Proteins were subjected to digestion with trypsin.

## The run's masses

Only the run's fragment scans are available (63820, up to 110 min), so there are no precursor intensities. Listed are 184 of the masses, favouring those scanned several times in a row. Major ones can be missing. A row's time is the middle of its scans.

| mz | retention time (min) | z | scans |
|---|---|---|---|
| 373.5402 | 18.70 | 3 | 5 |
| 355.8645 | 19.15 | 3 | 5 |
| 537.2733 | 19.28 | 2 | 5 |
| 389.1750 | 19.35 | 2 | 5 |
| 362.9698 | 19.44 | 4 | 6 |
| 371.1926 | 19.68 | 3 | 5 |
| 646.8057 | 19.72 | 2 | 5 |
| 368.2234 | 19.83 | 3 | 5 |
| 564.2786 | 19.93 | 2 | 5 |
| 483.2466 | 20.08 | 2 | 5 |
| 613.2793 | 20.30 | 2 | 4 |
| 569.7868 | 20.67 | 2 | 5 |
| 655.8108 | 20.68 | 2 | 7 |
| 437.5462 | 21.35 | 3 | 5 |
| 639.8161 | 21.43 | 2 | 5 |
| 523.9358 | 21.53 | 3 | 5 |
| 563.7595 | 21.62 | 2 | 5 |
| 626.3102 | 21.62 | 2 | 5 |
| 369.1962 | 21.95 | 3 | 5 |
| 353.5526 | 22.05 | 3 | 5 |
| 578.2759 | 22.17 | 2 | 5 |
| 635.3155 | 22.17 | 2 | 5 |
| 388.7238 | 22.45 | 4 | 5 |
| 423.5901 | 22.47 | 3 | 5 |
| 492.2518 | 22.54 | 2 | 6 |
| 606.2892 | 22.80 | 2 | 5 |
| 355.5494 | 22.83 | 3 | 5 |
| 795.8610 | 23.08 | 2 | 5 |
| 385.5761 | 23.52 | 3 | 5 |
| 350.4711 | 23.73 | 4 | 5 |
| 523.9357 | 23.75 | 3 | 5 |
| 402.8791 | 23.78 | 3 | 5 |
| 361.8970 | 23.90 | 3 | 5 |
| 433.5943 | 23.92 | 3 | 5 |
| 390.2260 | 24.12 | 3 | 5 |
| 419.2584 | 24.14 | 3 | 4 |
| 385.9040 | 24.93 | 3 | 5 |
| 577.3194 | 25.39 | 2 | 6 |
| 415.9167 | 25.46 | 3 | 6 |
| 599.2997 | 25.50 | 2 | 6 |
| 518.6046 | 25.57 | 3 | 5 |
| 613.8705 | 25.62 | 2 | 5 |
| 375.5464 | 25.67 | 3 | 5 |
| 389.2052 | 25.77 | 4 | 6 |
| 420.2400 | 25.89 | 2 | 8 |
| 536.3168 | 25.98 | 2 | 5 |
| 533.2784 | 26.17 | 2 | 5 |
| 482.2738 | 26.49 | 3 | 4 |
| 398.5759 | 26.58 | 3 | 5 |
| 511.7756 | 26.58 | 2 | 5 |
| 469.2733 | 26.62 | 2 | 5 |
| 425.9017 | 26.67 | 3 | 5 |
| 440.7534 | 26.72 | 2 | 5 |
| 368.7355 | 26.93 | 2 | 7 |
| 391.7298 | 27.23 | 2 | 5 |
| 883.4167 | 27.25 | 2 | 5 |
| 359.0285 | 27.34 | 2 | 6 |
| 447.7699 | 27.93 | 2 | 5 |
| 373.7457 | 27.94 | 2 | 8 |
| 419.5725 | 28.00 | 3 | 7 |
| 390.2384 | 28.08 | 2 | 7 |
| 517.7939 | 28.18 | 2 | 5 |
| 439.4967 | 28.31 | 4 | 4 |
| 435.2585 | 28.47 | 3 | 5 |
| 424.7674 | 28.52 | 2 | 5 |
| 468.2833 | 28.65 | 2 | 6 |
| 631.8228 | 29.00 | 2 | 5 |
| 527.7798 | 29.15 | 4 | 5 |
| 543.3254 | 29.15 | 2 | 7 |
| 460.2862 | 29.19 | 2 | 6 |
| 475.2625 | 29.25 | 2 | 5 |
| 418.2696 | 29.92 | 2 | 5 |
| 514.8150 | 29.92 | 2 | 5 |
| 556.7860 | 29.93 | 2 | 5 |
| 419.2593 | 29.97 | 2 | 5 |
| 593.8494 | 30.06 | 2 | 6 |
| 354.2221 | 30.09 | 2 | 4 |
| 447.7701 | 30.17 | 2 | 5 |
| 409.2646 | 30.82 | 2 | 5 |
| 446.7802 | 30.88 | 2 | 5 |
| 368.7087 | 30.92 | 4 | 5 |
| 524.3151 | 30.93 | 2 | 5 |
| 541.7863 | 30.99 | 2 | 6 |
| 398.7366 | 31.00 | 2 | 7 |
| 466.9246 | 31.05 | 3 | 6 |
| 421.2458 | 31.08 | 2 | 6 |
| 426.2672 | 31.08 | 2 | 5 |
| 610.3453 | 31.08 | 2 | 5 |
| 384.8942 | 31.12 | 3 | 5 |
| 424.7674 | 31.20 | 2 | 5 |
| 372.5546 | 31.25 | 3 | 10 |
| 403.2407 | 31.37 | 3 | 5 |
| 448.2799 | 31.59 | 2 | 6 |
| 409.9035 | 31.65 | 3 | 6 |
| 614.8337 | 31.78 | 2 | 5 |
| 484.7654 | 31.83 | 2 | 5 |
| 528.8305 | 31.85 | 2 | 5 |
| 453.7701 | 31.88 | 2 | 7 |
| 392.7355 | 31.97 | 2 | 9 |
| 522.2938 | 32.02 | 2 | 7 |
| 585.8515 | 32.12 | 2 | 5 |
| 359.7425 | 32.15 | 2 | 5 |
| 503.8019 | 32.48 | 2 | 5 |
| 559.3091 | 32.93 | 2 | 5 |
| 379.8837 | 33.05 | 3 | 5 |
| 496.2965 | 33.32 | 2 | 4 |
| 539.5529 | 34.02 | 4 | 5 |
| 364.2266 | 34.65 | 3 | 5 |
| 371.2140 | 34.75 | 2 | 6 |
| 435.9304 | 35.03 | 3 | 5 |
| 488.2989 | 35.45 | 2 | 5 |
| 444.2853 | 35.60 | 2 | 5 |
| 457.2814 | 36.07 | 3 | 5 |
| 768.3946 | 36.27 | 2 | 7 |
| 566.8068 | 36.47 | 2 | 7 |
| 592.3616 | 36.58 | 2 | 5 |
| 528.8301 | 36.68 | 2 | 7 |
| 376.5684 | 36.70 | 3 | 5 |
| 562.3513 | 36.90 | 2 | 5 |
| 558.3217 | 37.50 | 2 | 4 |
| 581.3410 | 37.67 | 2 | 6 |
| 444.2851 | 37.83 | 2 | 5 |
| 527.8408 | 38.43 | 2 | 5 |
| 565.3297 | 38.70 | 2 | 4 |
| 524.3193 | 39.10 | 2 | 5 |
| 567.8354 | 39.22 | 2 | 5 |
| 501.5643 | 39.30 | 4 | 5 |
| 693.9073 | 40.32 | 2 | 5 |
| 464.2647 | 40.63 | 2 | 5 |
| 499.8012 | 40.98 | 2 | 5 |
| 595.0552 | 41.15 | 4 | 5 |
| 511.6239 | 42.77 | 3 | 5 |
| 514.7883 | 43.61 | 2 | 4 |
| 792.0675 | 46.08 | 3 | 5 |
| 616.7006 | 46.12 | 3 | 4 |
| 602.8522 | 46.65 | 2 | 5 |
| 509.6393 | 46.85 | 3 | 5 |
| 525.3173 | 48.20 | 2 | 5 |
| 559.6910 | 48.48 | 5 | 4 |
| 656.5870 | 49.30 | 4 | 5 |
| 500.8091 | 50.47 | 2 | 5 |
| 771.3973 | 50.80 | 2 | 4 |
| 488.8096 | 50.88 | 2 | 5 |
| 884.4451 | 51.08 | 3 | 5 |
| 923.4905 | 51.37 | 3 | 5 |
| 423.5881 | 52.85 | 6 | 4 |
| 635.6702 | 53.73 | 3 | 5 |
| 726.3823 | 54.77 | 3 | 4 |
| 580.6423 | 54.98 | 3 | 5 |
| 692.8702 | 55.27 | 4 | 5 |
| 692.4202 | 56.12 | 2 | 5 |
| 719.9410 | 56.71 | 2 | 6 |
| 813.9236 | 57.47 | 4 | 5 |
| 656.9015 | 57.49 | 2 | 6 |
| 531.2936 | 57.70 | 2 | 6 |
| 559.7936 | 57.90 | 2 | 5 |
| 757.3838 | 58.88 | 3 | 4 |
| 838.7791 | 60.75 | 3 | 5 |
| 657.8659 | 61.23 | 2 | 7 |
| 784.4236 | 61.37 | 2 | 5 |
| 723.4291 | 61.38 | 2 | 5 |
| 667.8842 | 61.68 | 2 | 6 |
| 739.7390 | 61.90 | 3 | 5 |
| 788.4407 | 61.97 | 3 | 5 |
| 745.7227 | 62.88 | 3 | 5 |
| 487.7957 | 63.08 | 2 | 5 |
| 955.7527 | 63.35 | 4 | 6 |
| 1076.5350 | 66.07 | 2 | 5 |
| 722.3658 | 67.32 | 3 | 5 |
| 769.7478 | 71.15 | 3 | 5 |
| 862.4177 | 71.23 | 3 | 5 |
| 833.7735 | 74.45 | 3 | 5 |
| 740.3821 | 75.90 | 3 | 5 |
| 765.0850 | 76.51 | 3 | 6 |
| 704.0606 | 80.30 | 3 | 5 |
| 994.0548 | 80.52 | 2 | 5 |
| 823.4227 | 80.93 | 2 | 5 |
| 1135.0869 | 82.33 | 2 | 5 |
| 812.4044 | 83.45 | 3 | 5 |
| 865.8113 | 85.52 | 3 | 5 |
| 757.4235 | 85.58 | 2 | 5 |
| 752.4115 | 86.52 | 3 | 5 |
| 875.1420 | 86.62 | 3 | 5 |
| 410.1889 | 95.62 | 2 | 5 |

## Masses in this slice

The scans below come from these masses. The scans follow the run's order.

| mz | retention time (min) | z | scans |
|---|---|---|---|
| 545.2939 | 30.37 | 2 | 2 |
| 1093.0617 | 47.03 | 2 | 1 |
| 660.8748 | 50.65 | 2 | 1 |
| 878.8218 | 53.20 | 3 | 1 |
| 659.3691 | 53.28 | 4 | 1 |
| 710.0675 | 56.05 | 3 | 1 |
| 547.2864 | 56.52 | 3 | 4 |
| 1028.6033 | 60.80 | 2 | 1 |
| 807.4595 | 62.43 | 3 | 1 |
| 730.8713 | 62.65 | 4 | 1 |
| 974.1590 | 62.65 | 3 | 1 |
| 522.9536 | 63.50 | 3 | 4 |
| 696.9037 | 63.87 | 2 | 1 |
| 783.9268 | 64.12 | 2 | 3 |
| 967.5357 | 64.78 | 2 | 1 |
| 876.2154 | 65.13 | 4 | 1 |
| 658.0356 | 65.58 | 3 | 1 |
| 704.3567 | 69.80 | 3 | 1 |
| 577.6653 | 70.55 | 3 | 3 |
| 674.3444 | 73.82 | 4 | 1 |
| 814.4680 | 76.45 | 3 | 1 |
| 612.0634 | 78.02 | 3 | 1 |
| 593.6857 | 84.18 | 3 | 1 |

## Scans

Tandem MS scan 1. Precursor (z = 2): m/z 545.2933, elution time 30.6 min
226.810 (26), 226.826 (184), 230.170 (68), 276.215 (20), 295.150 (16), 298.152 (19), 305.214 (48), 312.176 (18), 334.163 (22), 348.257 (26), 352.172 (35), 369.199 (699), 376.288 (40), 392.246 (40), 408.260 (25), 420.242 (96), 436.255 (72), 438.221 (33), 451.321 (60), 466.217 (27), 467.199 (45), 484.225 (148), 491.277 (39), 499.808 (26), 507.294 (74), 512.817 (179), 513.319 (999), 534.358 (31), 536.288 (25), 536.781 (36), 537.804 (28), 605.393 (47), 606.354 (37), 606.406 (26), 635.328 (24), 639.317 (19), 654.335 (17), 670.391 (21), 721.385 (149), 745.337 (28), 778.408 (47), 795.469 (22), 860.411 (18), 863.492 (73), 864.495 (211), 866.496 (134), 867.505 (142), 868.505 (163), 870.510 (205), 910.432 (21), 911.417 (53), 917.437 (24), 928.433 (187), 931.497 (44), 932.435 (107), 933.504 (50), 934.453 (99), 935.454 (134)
Top candidate: (+304.21)-MAVN(+0.98)GHR [98%]
Ions assigned:
- 295.150: y2-NH3
- 305.214: whole tag
- 312.176: y2
- 352.172: y3-NH3
- 369.199: y3
- 408.260: a1
- 436.255: b1
- 466.217: y4-H2O
- 467.199: y4-NH3
- 484.225: y4
- 507.294: b2
- 536.288: precursor-H2O 2+
- 536.781: precursor-NH3 2+
- 606.354: b3
- 654.335: y6
- 721.385: b4
- 778.408: b5

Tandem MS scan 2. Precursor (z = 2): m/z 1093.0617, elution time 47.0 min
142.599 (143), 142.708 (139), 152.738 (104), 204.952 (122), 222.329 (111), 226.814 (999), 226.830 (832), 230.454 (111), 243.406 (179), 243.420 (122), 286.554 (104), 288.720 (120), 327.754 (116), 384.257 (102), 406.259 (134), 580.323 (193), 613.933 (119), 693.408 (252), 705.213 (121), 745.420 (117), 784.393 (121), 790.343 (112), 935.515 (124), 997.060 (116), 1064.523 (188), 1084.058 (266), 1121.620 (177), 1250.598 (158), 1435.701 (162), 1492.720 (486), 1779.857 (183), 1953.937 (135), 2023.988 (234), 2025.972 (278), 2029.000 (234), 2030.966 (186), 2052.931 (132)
Top candidate: (+304.21)-TSSIGGQSVSYNQVNSPR [90%]
Ions assigned:
- 406.259: b1
- 580.323: b3
- 693.408: b4
- 935.515: b7
- 1064.523: y9
- 1084.058: precursor-H2O 2+
- 1121.620: b9
- 1250.598: y11
- 1435.701: y13
- 1492.720: y14
- 1779.857: y17

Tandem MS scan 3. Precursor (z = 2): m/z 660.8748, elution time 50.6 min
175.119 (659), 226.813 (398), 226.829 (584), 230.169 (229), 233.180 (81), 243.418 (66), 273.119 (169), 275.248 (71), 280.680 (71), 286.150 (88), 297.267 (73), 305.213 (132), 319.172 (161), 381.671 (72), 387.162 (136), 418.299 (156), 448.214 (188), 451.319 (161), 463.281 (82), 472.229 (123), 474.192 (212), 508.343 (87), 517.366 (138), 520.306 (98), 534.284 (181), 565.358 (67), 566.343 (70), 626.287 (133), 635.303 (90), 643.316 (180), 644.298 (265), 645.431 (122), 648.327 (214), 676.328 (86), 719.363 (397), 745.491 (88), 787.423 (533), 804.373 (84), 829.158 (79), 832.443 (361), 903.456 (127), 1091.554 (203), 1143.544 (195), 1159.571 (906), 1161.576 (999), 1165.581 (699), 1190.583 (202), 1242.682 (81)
Top candidate: (+304.21)-LVQVEEGSR [99%]
Ions assigned:
- 175.119: y1
- 305.213: whole tag
- 319.172: y3
- 418.299: b1
- 448.214: y4
- 517.366: b2
- 645.431: b3
- 676.328: y6
- 804.373: y7
- 903.456: y8

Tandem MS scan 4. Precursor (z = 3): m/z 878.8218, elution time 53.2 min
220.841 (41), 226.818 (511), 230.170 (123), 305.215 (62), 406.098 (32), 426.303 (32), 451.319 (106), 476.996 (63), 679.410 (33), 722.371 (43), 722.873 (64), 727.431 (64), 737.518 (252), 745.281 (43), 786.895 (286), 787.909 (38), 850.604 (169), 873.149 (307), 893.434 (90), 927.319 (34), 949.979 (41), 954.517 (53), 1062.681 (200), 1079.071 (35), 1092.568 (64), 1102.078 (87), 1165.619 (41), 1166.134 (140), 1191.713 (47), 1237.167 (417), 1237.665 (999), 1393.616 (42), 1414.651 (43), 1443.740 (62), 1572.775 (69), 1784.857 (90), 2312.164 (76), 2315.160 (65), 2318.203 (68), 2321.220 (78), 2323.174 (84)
Top candidate: (+304.21)-K(+304.21)LPDESSGAREEFEK(+304.21) [90%]
Ions assigned:
- 305.215: whole tag
- 451.319: y1
- 722.371: y10 2+
- 722.873: y10 2+ isotope
- 727.431: y3
- 737.518: b1
- 786.895: y11 2+
- 850.604: b2
- 873.149: precursor-NH3 3+
- 954.517: b12 2+
- 1062.681: b4
- 1092.568: b14 2+
- 1191.713: b5
- 1443.740: y10
- 1572.775: y11
- 1784.857: y13

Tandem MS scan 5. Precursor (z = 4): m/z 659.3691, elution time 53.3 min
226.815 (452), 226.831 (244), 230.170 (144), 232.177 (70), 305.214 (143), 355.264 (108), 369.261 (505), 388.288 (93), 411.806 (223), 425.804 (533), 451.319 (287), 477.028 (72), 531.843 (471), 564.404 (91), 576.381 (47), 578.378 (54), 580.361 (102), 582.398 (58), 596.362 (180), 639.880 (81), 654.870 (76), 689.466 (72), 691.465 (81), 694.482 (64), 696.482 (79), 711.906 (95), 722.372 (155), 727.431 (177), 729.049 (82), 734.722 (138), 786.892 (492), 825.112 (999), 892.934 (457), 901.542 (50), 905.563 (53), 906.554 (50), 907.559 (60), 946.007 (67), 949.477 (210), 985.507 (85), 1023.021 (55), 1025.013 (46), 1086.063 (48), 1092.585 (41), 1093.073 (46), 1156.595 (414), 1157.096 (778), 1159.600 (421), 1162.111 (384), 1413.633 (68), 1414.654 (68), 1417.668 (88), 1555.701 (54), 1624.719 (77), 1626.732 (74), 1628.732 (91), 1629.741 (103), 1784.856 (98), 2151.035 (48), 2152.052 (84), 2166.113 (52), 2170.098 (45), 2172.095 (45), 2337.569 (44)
The same neutral mass as scan 4, at another charge and at about the same time. The peaks in common include that scan's y1, y3, y10 2+, y11 2+ and y13.
Top candidate: (+304.21)-K(+304.21)LPDESSGAREEFEK(+304.21) [99%]
Ions assigned:
- 305.214: whole tag
- 369.261: b1 2+
- 425.804: b2 2+
- 451.319: y1
- 531.843: b4 2+
- 580.361: y2
- 596.362: b5 2+
- 639.880: b6 2+
- 654.870: precursor-H2O 4+
- 711.906: b8 2+
- 722.372: y10 2+
- 727.431: y3
- 786.892: y11 2+
- 892.934: y13 2+
- 946.007: b12-NH3 2+
- 949.477: y14 2+
- 985.507: y5
- 1784.856: y13
- 2166.113: b14-H2O

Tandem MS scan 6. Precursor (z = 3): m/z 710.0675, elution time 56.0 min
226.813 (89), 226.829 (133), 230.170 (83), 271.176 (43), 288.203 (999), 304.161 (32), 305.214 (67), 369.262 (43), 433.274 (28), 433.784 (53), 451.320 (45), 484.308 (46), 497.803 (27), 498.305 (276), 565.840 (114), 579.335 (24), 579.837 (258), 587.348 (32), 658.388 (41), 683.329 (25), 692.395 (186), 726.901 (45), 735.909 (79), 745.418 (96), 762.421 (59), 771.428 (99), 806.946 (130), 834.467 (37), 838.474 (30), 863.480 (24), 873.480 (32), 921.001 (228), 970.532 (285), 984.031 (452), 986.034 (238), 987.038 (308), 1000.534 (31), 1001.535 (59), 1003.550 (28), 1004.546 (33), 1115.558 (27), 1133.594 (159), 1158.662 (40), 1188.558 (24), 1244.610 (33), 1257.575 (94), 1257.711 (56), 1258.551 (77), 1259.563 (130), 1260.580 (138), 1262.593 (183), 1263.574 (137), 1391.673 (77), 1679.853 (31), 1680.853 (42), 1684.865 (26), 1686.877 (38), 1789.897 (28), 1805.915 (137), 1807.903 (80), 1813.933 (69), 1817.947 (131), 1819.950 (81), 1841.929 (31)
Top candidate: (+304.21)-K(+304.21)EEYPQSAAIDLR [99%]
Ions assigned:
- 271.176: y2-NH3
- 288.203: y2
- 305.214: whole tag
- 369.262: b1 2+
- 433.784: b2 2+
- 498.305: b3 2+
- 579.837: b4 2+
- 587.348: y5
- 658.388: y6
- 692.395: b6 2+
- 726.901: b7-H2O 2+
- 735.909: b7 2+
- 745.418: y7
- 762.421: b8-H2O 2+
- 771.428: b8 2+
- 806.946: b9 2+
- 863.480: b10 2+
- 873.480: y8
- 921.001: b11 2+
- 970.532: y9
- 1133.594: y10
- 1158.662: b4
- 1391.673: y12

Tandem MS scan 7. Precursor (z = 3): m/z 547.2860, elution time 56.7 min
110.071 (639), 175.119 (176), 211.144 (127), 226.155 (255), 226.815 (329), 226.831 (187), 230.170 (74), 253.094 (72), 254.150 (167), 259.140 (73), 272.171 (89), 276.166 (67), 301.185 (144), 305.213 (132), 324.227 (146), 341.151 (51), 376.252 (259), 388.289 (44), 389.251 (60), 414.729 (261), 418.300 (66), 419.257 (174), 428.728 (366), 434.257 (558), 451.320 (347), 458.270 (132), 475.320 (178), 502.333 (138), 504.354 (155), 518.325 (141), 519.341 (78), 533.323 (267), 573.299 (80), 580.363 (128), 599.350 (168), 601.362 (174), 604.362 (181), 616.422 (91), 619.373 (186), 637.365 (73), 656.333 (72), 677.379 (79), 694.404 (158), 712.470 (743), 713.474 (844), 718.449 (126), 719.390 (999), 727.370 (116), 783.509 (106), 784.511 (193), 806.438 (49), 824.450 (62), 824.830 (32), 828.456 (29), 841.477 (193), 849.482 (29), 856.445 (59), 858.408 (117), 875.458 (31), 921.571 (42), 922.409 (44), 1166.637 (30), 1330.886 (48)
Top candidate: (+304.21)-NVTVMAM(+15.99)DSVPR [90%]
Ions assigned:
- 175.119: y1
- 272.171: y2
- 305.213: whole tag
- 419.257: b1
- 458.270: y4
- 518.325: b2
- 573.299: y5
- 601.362: b3-H2O
- 619.373: b3
- 656.333: y6-CH4SO
- 727.370: y7-CH4SO
- 849.482: b5
- 858.408: y8-CH4SO
- 922.409: y8
Likely co-fragmented peptide: (+304.21)-AVEDHAPILITR, 3+, precursor 546.99. Ions: y2 276.166, y3 389.251, b2 475.320, y4 502.333, b3 604.362, y6 712.470, b4 719.390, y7 783.509, b5 856.445

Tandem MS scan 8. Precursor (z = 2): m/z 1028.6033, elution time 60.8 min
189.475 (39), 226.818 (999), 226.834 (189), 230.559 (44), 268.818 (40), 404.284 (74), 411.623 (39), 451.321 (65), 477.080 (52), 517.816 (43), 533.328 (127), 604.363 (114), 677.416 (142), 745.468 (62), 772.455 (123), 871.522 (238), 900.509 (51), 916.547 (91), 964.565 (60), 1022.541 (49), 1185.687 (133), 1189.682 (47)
Top candidate: (+304.21)-VEAPAVPATPAAPEK(+304.21) [99%]
Ions assigned:
- 404.284: b1
- 451.321: y1
- 533.328: b2
- 604.363: b3
- 677.416: y3
- 772.455: b5
- 871.522: b6
- 916.547: y6
- 1185.687: y9

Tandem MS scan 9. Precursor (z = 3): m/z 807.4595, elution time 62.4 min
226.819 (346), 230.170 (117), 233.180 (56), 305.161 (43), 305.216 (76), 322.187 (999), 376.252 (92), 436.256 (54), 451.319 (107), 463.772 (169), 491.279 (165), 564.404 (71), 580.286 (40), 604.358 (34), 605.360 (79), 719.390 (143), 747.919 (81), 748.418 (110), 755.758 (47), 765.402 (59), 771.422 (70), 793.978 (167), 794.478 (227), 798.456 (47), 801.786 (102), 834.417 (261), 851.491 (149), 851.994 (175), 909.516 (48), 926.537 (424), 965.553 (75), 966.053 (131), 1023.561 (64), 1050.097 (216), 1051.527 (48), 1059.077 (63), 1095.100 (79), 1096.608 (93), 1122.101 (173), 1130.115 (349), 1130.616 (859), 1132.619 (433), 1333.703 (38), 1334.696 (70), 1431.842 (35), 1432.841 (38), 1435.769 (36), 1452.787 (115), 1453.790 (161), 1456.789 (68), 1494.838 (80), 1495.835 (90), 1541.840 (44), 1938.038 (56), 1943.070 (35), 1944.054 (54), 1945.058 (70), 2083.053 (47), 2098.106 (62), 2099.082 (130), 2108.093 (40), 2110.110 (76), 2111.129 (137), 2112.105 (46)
Top candidate: (+304.21)-ADLDDIK(+304.21)DGK(+304.21)DFR [99%]
Ions assigned:
- 305.161: y2-NH3
- 305.216: whole tag
- 322.187: y2
- 376.252: b1
- 463.772: y5 2+
- 491.279: b2
- 604.358: b3
- 605.360: int K(+304.21)DG
- 719.390: b4
- 747.919: b8 2+
- 748.418: b8 2+ isotope
- 793.978: y8 2+
- 794.478: y8 2+ isotope
- 801.786: precursor-NH3 3+
- 834.417: b5
- 851.491: y9 2+
- 851.994: y9 2+ isotope
- 909.516: y5-NH3
- 926.537: y5
- 965.553: y11 2+
- 966.053: y11 2+ isotope
- 1023.561: y6-H2O
- 1050.097: b11 2+
- 1494.838: b8
- 1495.835: b8 isotope

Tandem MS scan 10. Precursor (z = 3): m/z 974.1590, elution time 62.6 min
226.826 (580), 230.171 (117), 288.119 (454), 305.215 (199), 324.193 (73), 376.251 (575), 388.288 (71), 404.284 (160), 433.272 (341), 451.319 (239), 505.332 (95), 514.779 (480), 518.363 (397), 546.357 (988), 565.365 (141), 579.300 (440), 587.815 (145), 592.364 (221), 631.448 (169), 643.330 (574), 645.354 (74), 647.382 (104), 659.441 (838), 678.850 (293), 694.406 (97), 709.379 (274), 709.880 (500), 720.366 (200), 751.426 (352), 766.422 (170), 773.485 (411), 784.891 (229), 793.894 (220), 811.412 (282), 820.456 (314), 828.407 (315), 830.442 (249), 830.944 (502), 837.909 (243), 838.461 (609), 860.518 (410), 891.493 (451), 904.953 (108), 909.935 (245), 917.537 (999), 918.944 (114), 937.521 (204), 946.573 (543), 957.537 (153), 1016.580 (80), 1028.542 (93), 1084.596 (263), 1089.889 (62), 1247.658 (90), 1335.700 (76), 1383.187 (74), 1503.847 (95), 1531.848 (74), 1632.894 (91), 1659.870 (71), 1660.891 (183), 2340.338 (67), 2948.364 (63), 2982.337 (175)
Top candidate: (+304.21)-VTSPMAHEQATESYFVSGENK(+304.21) [99%]
Ions assigned:
- 305.215: whole tag
- 404.284: b1
- 451.319: y1
- 505.332: b2
- 514.779: b7 2+
- 565.365: y2
- 579.300: b8 2+
- 592.364: b3
- 643.330: b9 2+
- 678.850: b10 2+
- 694.406: y3
- 720.366: b11-H2O 2+
- 751.426: y4
- 784.891: b12-H2O 2+
- 793.894: b12 2+
- 820.456: b5
- 828.407: b13-H2O 2+
- 838.461: y5
- 891.493: b6
- 909.935: b14-H2O 2+
- 918.944: b14 2+
- 937.521: y6
- 1028.542: b7
- 1084.596: y7
- 1247.658: y8

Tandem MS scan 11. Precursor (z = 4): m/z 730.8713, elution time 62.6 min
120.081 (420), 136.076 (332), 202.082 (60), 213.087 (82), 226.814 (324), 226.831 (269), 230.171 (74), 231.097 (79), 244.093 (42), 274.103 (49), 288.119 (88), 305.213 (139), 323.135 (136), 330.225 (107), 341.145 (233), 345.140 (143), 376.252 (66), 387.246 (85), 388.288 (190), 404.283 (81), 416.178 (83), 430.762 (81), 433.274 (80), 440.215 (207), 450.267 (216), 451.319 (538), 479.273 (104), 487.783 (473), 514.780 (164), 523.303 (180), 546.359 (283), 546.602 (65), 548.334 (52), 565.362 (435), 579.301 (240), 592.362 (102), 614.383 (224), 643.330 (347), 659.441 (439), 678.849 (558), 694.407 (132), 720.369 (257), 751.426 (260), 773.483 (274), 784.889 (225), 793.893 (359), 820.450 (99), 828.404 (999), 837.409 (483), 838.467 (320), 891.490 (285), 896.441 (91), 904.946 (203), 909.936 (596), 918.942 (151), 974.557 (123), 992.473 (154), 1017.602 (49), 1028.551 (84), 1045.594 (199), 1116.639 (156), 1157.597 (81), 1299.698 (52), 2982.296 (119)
The same neutral mass as scan 10, in a different charge state and at about the same time. Recurring here: scan 10's b9 2+, b10 2+, b12 2+, b14 2+, y1, y2, y3 and y4.
Top candidate: (+304.21)-VTSPMAHEQATESYFVSGENK(+304.21) [99%]
Ions assigned:
- 120.081: imm F
- 136.076: imm Y
- 213.087: int TE-H2O
- 231.097: int TE
- 244.093: int EN
- 274.103: int SGE
- 305.213: whole tag
- 404.283: b1
- 451.319: y1
- 514.780: b7 2+
- 548.334: y2-NH3
- 565.362: y2
- 579.301: b8 2+
- 592.362: b3
- 643.330: b9 2+
- 678.849: b10 2+
- 694.407: y3
- 720.369: b11-H2O 2+
- 751.426: y4
- 784.889: b12-H2O 2+
- 793.893: b12 2+
- 820.450: b5
- 828.404: b13-H2O 2+
- 837.409: b13 2+
- 891.490: b6
- 909.936: b14-H2O 2+
- 918.942: b14 2+
- 992.473: b15 2+
- 1028.551: b7
- 1157.597: b8

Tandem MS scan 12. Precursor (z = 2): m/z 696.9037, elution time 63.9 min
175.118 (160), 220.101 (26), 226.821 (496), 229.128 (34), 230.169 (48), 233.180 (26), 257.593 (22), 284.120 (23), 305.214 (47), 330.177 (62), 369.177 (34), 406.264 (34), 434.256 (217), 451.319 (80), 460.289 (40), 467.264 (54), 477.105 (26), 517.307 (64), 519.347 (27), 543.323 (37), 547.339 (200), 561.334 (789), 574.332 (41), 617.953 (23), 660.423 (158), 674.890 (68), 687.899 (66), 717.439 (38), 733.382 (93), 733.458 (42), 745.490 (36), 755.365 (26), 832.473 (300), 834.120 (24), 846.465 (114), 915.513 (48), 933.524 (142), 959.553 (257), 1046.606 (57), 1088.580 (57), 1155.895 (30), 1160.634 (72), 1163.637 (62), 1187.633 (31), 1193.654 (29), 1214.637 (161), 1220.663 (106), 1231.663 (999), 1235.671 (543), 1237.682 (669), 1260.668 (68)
Top candidate: (+304.21)-ELIGDTLTAR [99%]
Ions assigned:
- 175.118: y1
- 229.128: y2-NH3
- 305.214: whole tag
- 330.177: y3-NH3
- 406.264: a1
- 434.256: b1
- 460.289: y4
- 519.347: a2
- 543.323: y5-H2O
- 547.339: b2
- 561.334: y5
- 660.423: b3
- 687.899: precursor-H2O 2+
- 717.439: b4
- 733.382: y7
- 832.473: b5
- 846.465: y8
- 915.513: b6-H2O
- 933.524: b6
- 959.553: y9
- 1046.606: b7

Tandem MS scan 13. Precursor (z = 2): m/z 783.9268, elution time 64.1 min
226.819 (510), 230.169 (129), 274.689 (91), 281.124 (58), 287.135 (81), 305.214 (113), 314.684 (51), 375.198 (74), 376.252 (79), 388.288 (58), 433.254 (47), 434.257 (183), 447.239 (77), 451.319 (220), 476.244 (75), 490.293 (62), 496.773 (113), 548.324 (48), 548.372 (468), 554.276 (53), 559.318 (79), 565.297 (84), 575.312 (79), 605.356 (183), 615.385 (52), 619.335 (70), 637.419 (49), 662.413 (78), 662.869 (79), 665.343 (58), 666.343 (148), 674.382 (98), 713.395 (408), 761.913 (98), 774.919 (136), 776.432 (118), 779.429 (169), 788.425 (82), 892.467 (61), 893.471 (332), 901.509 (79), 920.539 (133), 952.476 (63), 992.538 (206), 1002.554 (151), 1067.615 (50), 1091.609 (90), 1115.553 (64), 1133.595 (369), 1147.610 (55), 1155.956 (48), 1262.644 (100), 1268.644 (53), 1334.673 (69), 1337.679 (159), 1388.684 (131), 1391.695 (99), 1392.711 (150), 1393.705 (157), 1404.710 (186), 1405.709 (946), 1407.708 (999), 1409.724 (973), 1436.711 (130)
Top candidate: (+304.21)-EMTLNVVTAER [99%]
Ions assigned:
- 287.135: y2-NH3
- 305.214: whole tag
- 375.198: y3
- 434.257: b1
- 476.244: y4
- 565.297: b2
- 575.312: y5
- 666.343: b3
- 674.382: y6
- 774.919: precursor-H2O 2+
- 779.429: b4
- 788.425: y7
- 893.471: b5
- 901.509: y8
- 992.538: b6
- 1002.554: y9
- 1091.609: b7
- 1133.595: y10

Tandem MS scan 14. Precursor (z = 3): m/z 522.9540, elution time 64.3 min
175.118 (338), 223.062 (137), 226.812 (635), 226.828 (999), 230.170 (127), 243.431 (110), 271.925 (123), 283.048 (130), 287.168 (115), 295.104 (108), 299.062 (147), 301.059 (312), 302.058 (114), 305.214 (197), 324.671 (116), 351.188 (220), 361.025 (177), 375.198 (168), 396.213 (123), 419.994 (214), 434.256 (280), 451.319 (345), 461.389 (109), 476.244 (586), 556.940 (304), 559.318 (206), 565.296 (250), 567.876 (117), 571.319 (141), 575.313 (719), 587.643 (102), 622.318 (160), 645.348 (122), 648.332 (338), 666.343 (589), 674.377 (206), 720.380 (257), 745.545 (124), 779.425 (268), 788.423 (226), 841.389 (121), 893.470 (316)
Same neutral mass as scan 13, at another charge and at about the same time. The peaks in common include scan 13's b3, b4, b5, y3, y4, y5, y6 and y7.
Top candidate: (+304.21)-EMTLNVVTAER [99%]
Ions assigned:
- 175.118: y1
- 305.214: whole tag
- 375.198: y3
- 434.256: b1
- 476.244: y4
- 565.296: b2
- 575.313: y5
- 648.332: b3-H2O
- 666.343: b3
- 674.377: y6
- 779.425: b4
- 788.423: y7
- 893.470: b5

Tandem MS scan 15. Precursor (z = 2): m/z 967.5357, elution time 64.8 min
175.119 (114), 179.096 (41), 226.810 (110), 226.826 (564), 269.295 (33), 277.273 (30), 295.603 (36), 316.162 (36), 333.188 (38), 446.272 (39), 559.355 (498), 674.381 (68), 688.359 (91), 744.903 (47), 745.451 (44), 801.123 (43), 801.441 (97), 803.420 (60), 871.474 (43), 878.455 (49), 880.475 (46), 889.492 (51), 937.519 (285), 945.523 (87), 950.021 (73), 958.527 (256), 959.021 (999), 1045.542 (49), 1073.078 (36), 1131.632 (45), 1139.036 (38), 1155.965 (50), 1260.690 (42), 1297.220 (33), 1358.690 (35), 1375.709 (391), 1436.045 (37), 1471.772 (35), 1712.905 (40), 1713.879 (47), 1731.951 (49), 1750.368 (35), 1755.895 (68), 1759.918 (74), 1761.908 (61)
Top candidate: (+304.21)-SNNIRIEEDLLGTR [99%]
Ions assigned:
- 175.119: y1
- 316.162: y3-NH3
- 333.188: y3
- 446.272: y4
- 559.355: y5
- 674.381: y6
- 688.359: b9 2+
- 744.903: b10 2+
- 801.441: b11 2+
- 803.420: y7
- 871.474: b13-H2O 2+
- 880.475: b13 2+
- 958.527: precursor-H2O 2+
- 959.021: precursor-NH3 2+
- 1045.542: y9
- 1131.632: b7
- 1260.690: b8
- 1358.690: b9-NH3
- 1375.709: b9
- 1471.772: b10-NH3

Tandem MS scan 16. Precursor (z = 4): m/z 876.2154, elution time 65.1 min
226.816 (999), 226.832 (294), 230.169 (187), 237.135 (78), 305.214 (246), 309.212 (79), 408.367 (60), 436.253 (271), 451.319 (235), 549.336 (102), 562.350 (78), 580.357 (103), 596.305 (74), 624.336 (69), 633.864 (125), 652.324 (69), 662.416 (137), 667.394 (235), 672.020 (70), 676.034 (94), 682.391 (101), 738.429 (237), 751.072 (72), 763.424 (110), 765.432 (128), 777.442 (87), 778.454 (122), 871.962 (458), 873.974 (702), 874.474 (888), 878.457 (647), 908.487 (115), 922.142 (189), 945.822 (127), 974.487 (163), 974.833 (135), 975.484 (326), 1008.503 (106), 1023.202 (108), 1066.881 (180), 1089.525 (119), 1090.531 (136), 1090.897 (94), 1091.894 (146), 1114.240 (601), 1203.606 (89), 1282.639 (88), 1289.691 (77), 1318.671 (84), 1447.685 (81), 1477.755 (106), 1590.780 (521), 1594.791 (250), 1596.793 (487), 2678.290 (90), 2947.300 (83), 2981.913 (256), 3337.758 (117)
Top candidate: (+304.21)-MSEQDLAEK(+304.21)DLRPQWQAEASEK(+304.21) [90%]
Ions assigned:
- 305.214: whole tag
- 436.253: b1
- 451.319: y1
- 562.350: y2-H2O
- 580.357: y2
- 624.336: a3
- 652.324: b3
- 667.394: y3
- 738.429: y4
- 765.432: y14 3+
- 871.962: precursor-NH3 4+
- 873.974: y12 2+
- 874.474: y12 2+ isotope
- 878.457: b10 2+
- 922.142: b18 3+
- 945.822: b19 3+
- 974.833: b20 3+
- 1008.503: b6
- 1477.755: y10

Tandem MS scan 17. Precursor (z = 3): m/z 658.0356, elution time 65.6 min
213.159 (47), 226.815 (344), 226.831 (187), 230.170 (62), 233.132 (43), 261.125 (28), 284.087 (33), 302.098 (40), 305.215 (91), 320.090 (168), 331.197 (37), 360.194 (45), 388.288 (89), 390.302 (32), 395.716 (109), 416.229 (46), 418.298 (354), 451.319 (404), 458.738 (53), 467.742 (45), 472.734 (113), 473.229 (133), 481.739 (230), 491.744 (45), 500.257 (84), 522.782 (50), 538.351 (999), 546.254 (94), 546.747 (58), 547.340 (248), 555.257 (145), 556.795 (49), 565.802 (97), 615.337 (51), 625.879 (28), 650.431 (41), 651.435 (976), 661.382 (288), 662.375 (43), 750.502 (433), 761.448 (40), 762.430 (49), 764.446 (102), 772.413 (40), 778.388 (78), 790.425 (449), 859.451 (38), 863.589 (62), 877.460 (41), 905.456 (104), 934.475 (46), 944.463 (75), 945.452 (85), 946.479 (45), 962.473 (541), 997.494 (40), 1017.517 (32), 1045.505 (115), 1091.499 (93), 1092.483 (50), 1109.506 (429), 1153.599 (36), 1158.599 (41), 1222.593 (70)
Top candidate: (+304.21)-IENEN(+0.98)GM(+15.99)IVLSK(+304.21) [99%]
Ions assigned:
- 213.159: int IV
- 233.132: int M(+15.99)I-CO
- 261.125: int M(+15.99)I
- 284.087: int EN(+0.98)G-H2O
- 302.098: int EN(+0.98)G
- 305.215: whole tag
- 320.090: int N(+0.98)GM(+15.99)
- 360.194: int M(+15.99)IV
- 390.302: a1
- 418.298: b1
- 451.319: y1
- 538.351: y2
- 547.340: b2
- 651.435: y3
- 661.382: b3
- 750.502: y4
- 762.430: a4
- 772.413: b4-H2O
- 790.425: b4
- 863.589: y5
- 877.460: a5
- 905.456: b5
- 934.475: a6
- 944.463: b6-H2O
- 945.452: b6-NH3
- 962.473: b6
- 1045.505: b7-CH4SO
- 1091.499: b7-H2O
- 1092.483: b7-NH3
- 1109.506: b7
- 1158.599: b8-CH4SO
- 1222.593: b8

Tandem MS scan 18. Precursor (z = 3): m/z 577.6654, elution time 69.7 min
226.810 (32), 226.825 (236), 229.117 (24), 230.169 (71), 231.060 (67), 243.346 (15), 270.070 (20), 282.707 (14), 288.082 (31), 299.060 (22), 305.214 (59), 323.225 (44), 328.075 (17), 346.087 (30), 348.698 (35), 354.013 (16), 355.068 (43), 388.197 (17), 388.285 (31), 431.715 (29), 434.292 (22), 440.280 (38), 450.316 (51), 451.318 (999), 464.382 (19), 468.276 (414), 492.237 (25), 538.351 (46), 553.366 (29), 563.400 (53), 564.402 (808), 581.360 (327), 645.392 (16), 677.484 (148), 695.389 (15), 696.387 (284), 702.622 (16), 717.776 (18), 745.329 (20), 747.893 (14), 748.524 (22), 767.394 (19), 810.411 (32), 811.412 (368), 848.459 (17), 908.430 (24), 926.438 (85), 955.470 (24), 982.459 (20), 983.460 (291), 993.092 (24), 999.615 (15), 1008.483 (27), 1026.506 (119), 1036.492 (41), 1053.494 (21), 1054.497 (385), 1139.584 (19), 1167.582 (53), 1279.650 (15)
Top candidate: (+304.21)-YIDDN(+0.98)GALLK(+304.21) [99%]
Ions assigned:
- 229.117: int ID
- 231.060: int DD
- 282.707: y2 2+
- 288.082: int DN(+0.98)G
- 305.214: whole tag
- 346.087: int DDN(+0.98)
- 434.292: y1-NH3
- 440.280: a1
- 451.318: y1
- 468.276: b1
- 553.366: a2
- 564.402: y2
- 581.360: b2
- 677.484: y3
- 696.387: b3
- 748.524: y4
- 811.412: b4
- 908.430: b5-H2O
- 926.438: b5
- 955.470: a6
- 983.460: b6
- 1026.506: a7
- 1036.492: b7-H2O
- 1054.497: b7
- 1139.584: a8
- 1167.582: b8

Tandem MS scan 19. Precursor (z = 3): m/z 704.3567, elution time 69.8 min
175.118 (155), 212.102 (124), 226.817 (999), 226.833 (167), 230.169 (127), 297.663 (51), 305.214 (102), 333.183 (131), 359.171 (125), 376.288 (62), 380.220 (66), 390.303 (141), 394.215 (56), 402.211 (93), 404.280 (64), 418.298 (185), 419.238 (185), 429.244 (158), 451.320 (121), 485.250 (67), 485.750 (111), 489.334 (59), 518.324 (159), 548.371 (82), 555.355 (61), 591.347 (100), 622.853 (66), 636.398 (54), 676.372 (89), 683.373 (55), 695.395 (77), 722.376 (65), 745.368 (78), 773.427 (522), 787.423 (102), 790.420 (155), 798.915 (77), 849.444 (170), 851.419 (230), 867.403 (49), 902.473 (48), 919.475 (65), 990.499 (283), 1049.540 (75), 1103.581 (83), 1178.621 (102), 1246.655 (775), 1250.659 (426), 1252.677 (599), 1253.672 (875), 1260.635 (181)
Top candidate: (+304.21)-VNM(+15.99)GEPNFEPSAVPFR [99%]
Ions assigned:
- 175.118: y1
- 305.214: whole tag
- 359.171: int PNF
- 376.288: a1
- 402.211: y3-NH3
- 404.280: b1
- 419.238: y3
- 518.324: b2
- 676.372: y6
- 722.376: b4
- 773.427: y7
- 787.423: b5-CH4SO
- 851.419: b5
- 902.473: y8
- 1049.540: y9
- 1260.635: y11

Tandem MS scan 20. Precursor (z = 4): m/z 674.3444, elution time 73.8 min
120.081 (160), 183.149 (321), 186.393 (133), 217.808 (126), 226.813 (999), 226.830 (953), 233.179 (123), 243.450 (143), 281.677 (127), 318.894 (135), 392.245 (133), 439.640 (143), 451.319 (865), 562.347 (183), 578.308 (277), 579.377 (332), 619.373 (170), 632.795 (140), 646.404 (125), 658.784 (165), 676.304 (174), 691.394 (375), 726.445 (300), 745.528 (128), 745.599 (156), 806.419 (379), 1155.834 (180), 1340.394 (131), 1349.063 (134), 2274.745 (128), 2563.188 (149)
Top candidate: (+304.21)-SGEIDM(+15.99)TNNSM(+15.99)PIELFQK(+304.21) [90%]
Ions assigned:
- 120.081: imm F
- 281.677: y2-NH3 2+
- 392.245: b1
- 451.319: y1
- 562.347: y2-NH3
- 578.308: b3
- 579.377: y2
- 691.394: b4
- 726.445: y3
- 806.419: b5

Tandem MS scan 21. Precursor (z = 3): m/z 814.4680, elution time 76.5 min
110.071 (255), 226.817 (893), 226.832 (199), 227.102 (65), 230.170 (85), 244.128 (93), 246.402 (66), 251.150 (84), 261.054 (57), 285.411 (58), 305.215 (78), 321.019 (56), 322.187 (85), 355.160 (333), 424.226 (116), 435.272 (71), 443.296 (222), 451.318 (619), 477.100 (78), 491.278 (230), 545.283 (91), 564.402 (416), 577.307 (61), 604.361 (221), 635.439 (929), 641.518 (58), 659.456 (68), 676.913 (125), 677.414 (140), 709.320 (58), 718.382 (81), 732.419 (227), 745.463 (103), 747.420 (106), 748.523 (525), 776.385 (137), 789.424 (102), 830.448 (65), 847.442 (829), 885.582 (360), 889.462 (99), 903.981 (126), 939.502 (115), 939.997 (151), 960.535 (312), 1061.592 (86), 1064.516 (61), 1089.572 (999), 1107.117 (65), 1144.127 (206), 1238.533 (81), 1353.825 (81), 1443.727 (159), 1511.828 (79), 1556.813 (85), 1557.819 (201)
Top candidate: (+304.21)-GQ(+0.98)IQDIEPEQIHLAIK(+304.21) [98%]
Ions assigned:
- 110.071: imm H
- 227.102: int EP
- 251.150: int IH
- 305.215: whole tag
- 322.187: int HLA
- 355.160: int PEQ
- 435.272: int IHLA
- 443.296: y5 2+
- 451.318: y1
- 491.278: b2
- 564.402: y2
- 604.361: b3
- 635.439: y3
- 676.913: y9 2+
- 677.414: y9 2+ isotope
- 718.382: int PEQIHL
- 732.419: b4
- 748.523: y4
- 847.442: b5
- 885.582: y5
- 903.981: b13 2+
- 939.502: b14 2+
- 939.997: b14 2+ isotope
- 960.535: b6
- 1089.572: b7
- 1443.727: b10
- 1556.813: b11

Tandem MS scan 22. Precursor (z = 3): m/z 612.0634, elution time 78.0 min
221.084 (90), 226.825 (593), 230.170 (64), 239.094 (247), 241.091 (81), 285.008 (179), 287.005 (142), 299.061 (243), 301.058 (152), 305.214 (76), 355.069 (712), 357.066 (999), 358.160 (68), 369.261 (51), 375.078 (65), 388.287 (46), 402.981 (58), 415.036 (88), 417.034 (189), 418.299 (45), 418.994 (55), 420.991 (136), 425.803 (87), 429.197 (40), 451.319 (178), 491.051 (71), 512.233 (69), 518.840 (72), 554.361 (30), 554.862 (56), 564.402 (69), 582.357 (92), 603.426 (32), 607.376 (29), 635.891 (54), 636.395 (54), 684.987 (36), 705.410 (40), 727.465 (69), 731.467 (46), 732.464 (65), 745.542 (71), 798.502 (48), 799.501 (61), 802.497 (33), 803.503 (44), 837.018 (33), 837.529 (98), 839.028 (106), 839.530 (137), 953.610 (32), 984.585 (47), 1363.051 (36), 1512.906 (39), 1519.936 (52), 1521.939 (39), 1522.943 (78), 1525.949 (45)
Top candidate: (+304.21)-K(+304.21)LWAYIK(+304.21) [90%]
Ions assigned:
- 305.214: whole tag
- 369.261: b1 2+
- 425.803: b2 2+
- 451.319: y1
- 518.840: b3 2+
- 554.361: b4 2+
- 564.402: y2
- 635.891: b5 2+
- 636.395: b5 2+ isotope
- 727.465: y3
- 798.502: y4
- 984.585: y5

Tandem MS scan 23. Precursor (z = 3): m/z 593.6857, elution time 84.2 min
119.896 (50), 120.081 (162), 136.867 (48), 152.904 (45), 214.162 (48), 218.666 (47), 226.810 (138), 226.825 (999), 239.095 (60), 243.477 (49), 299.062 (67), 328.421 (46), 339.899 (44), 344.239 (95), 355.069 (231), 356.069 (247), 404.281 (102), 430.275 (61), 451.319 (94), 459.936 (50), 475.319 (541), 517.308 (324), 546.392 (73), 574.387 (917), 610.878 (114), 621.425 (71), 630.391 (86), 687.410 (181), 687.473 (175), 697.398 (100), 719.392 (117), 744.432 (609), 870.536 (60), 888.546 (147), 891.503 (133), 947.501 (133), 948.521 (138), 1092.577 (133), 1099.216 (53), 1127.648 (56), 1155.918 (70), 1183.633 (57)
Top candidate: (+304.21)-VAVIGSGFGGLSAAIR [99%]
Ions assigned:
- 120.081: imm F
- 404.281: b1
- 430.275: y4
- 475.319: b2
- 517.308: y5
- 546.392: a3
- 574.387: b3
- 630.391: y6
- 687.410: y7
- 687.473: b4
- 744.432: y8
- 870.536: b7-H2O
- 888.546: b7
- 891.503: y9
- 948.521: y10
- 1092.577: y12

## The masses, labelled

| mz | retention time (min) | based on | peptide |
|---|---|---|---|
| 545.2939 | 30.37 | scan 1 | (+304.21)-MAVN(+0.98)GHR |
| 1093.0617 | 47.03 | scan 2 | (+304.21)-TSSIGGQSVSYNQVNSPR |
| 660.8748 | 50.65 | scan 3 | (+304.21)-LVQVEEGSR |
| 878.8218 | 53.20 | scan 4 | (+304.21)-K(+304.21)LPDESSGAREEFEK(+304.21) |
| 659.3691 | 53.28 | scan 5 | (+304.21)-K(+304.21)LPDESSGAREEFEK(+304.21) |
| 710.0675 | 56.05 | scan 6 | (+304.21)-K(+304.21)EEYPQSAAIDLR |
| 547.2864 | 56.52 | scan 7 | (+304.21)-NVTVMAM(+15.99)DSVPR |
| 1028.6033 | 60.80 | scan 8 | (+304.21)-VEAPAVPATPAAPEK(+304.21) |
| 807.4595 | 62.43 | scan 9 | (+304.21)-ADLDDIK(+304.21)DGK(+304.21)DFR |
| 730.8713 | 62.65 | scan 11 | (+304.21)-VTSPMAHEQATESYFVSGENK(+304.21) |
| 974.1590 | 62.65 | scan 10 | (+304.21)-VTSPMAHEQATESYFVSGENK(+304.21) |
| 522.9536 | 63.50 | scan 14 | (+304.21)-EMTLNVVTAER |
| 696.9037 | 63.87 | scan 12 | (+304.21)-ELIGDTLTAR |
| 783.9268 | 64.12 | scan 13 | (+304.21)-EMTLNVVTAER |
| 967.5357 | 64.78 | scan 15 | (+304.21)-SNNIRIEEDLLGTR |
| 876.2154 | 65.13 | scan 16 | (+304.21)-MSEQDLAEK(+304.21)DLRPQWQAEASEK(+304.21) |
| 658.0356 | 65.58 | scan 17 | (+304.21)-IENEN(+0.98)GM(+15.99)IVLSK(+304.21) |
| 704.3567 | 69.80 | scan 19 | (+304.21)-VNM(+15.99)GEPNFEPSAVPFR |
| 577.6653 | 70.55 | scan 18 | (+304.21)-YIDDN(+0.98)GALLK(+304.21) |
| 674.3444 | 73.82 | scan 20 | (+304.21)-SGEIDM(+15.99)TNNSM(+15.99)PIELFQK(+304.21) |
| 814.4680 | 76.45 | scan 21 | (+304.21)-GQ(+0.98)IQDIEPEQIHLAIK(+304.21) |
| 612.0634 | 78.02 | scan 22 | (+304.21)-K(+304.21)LWAYIK(+304.21) |
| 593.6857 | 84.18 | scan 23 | (+304.21)-VAVIGSGFGGLSAAIR |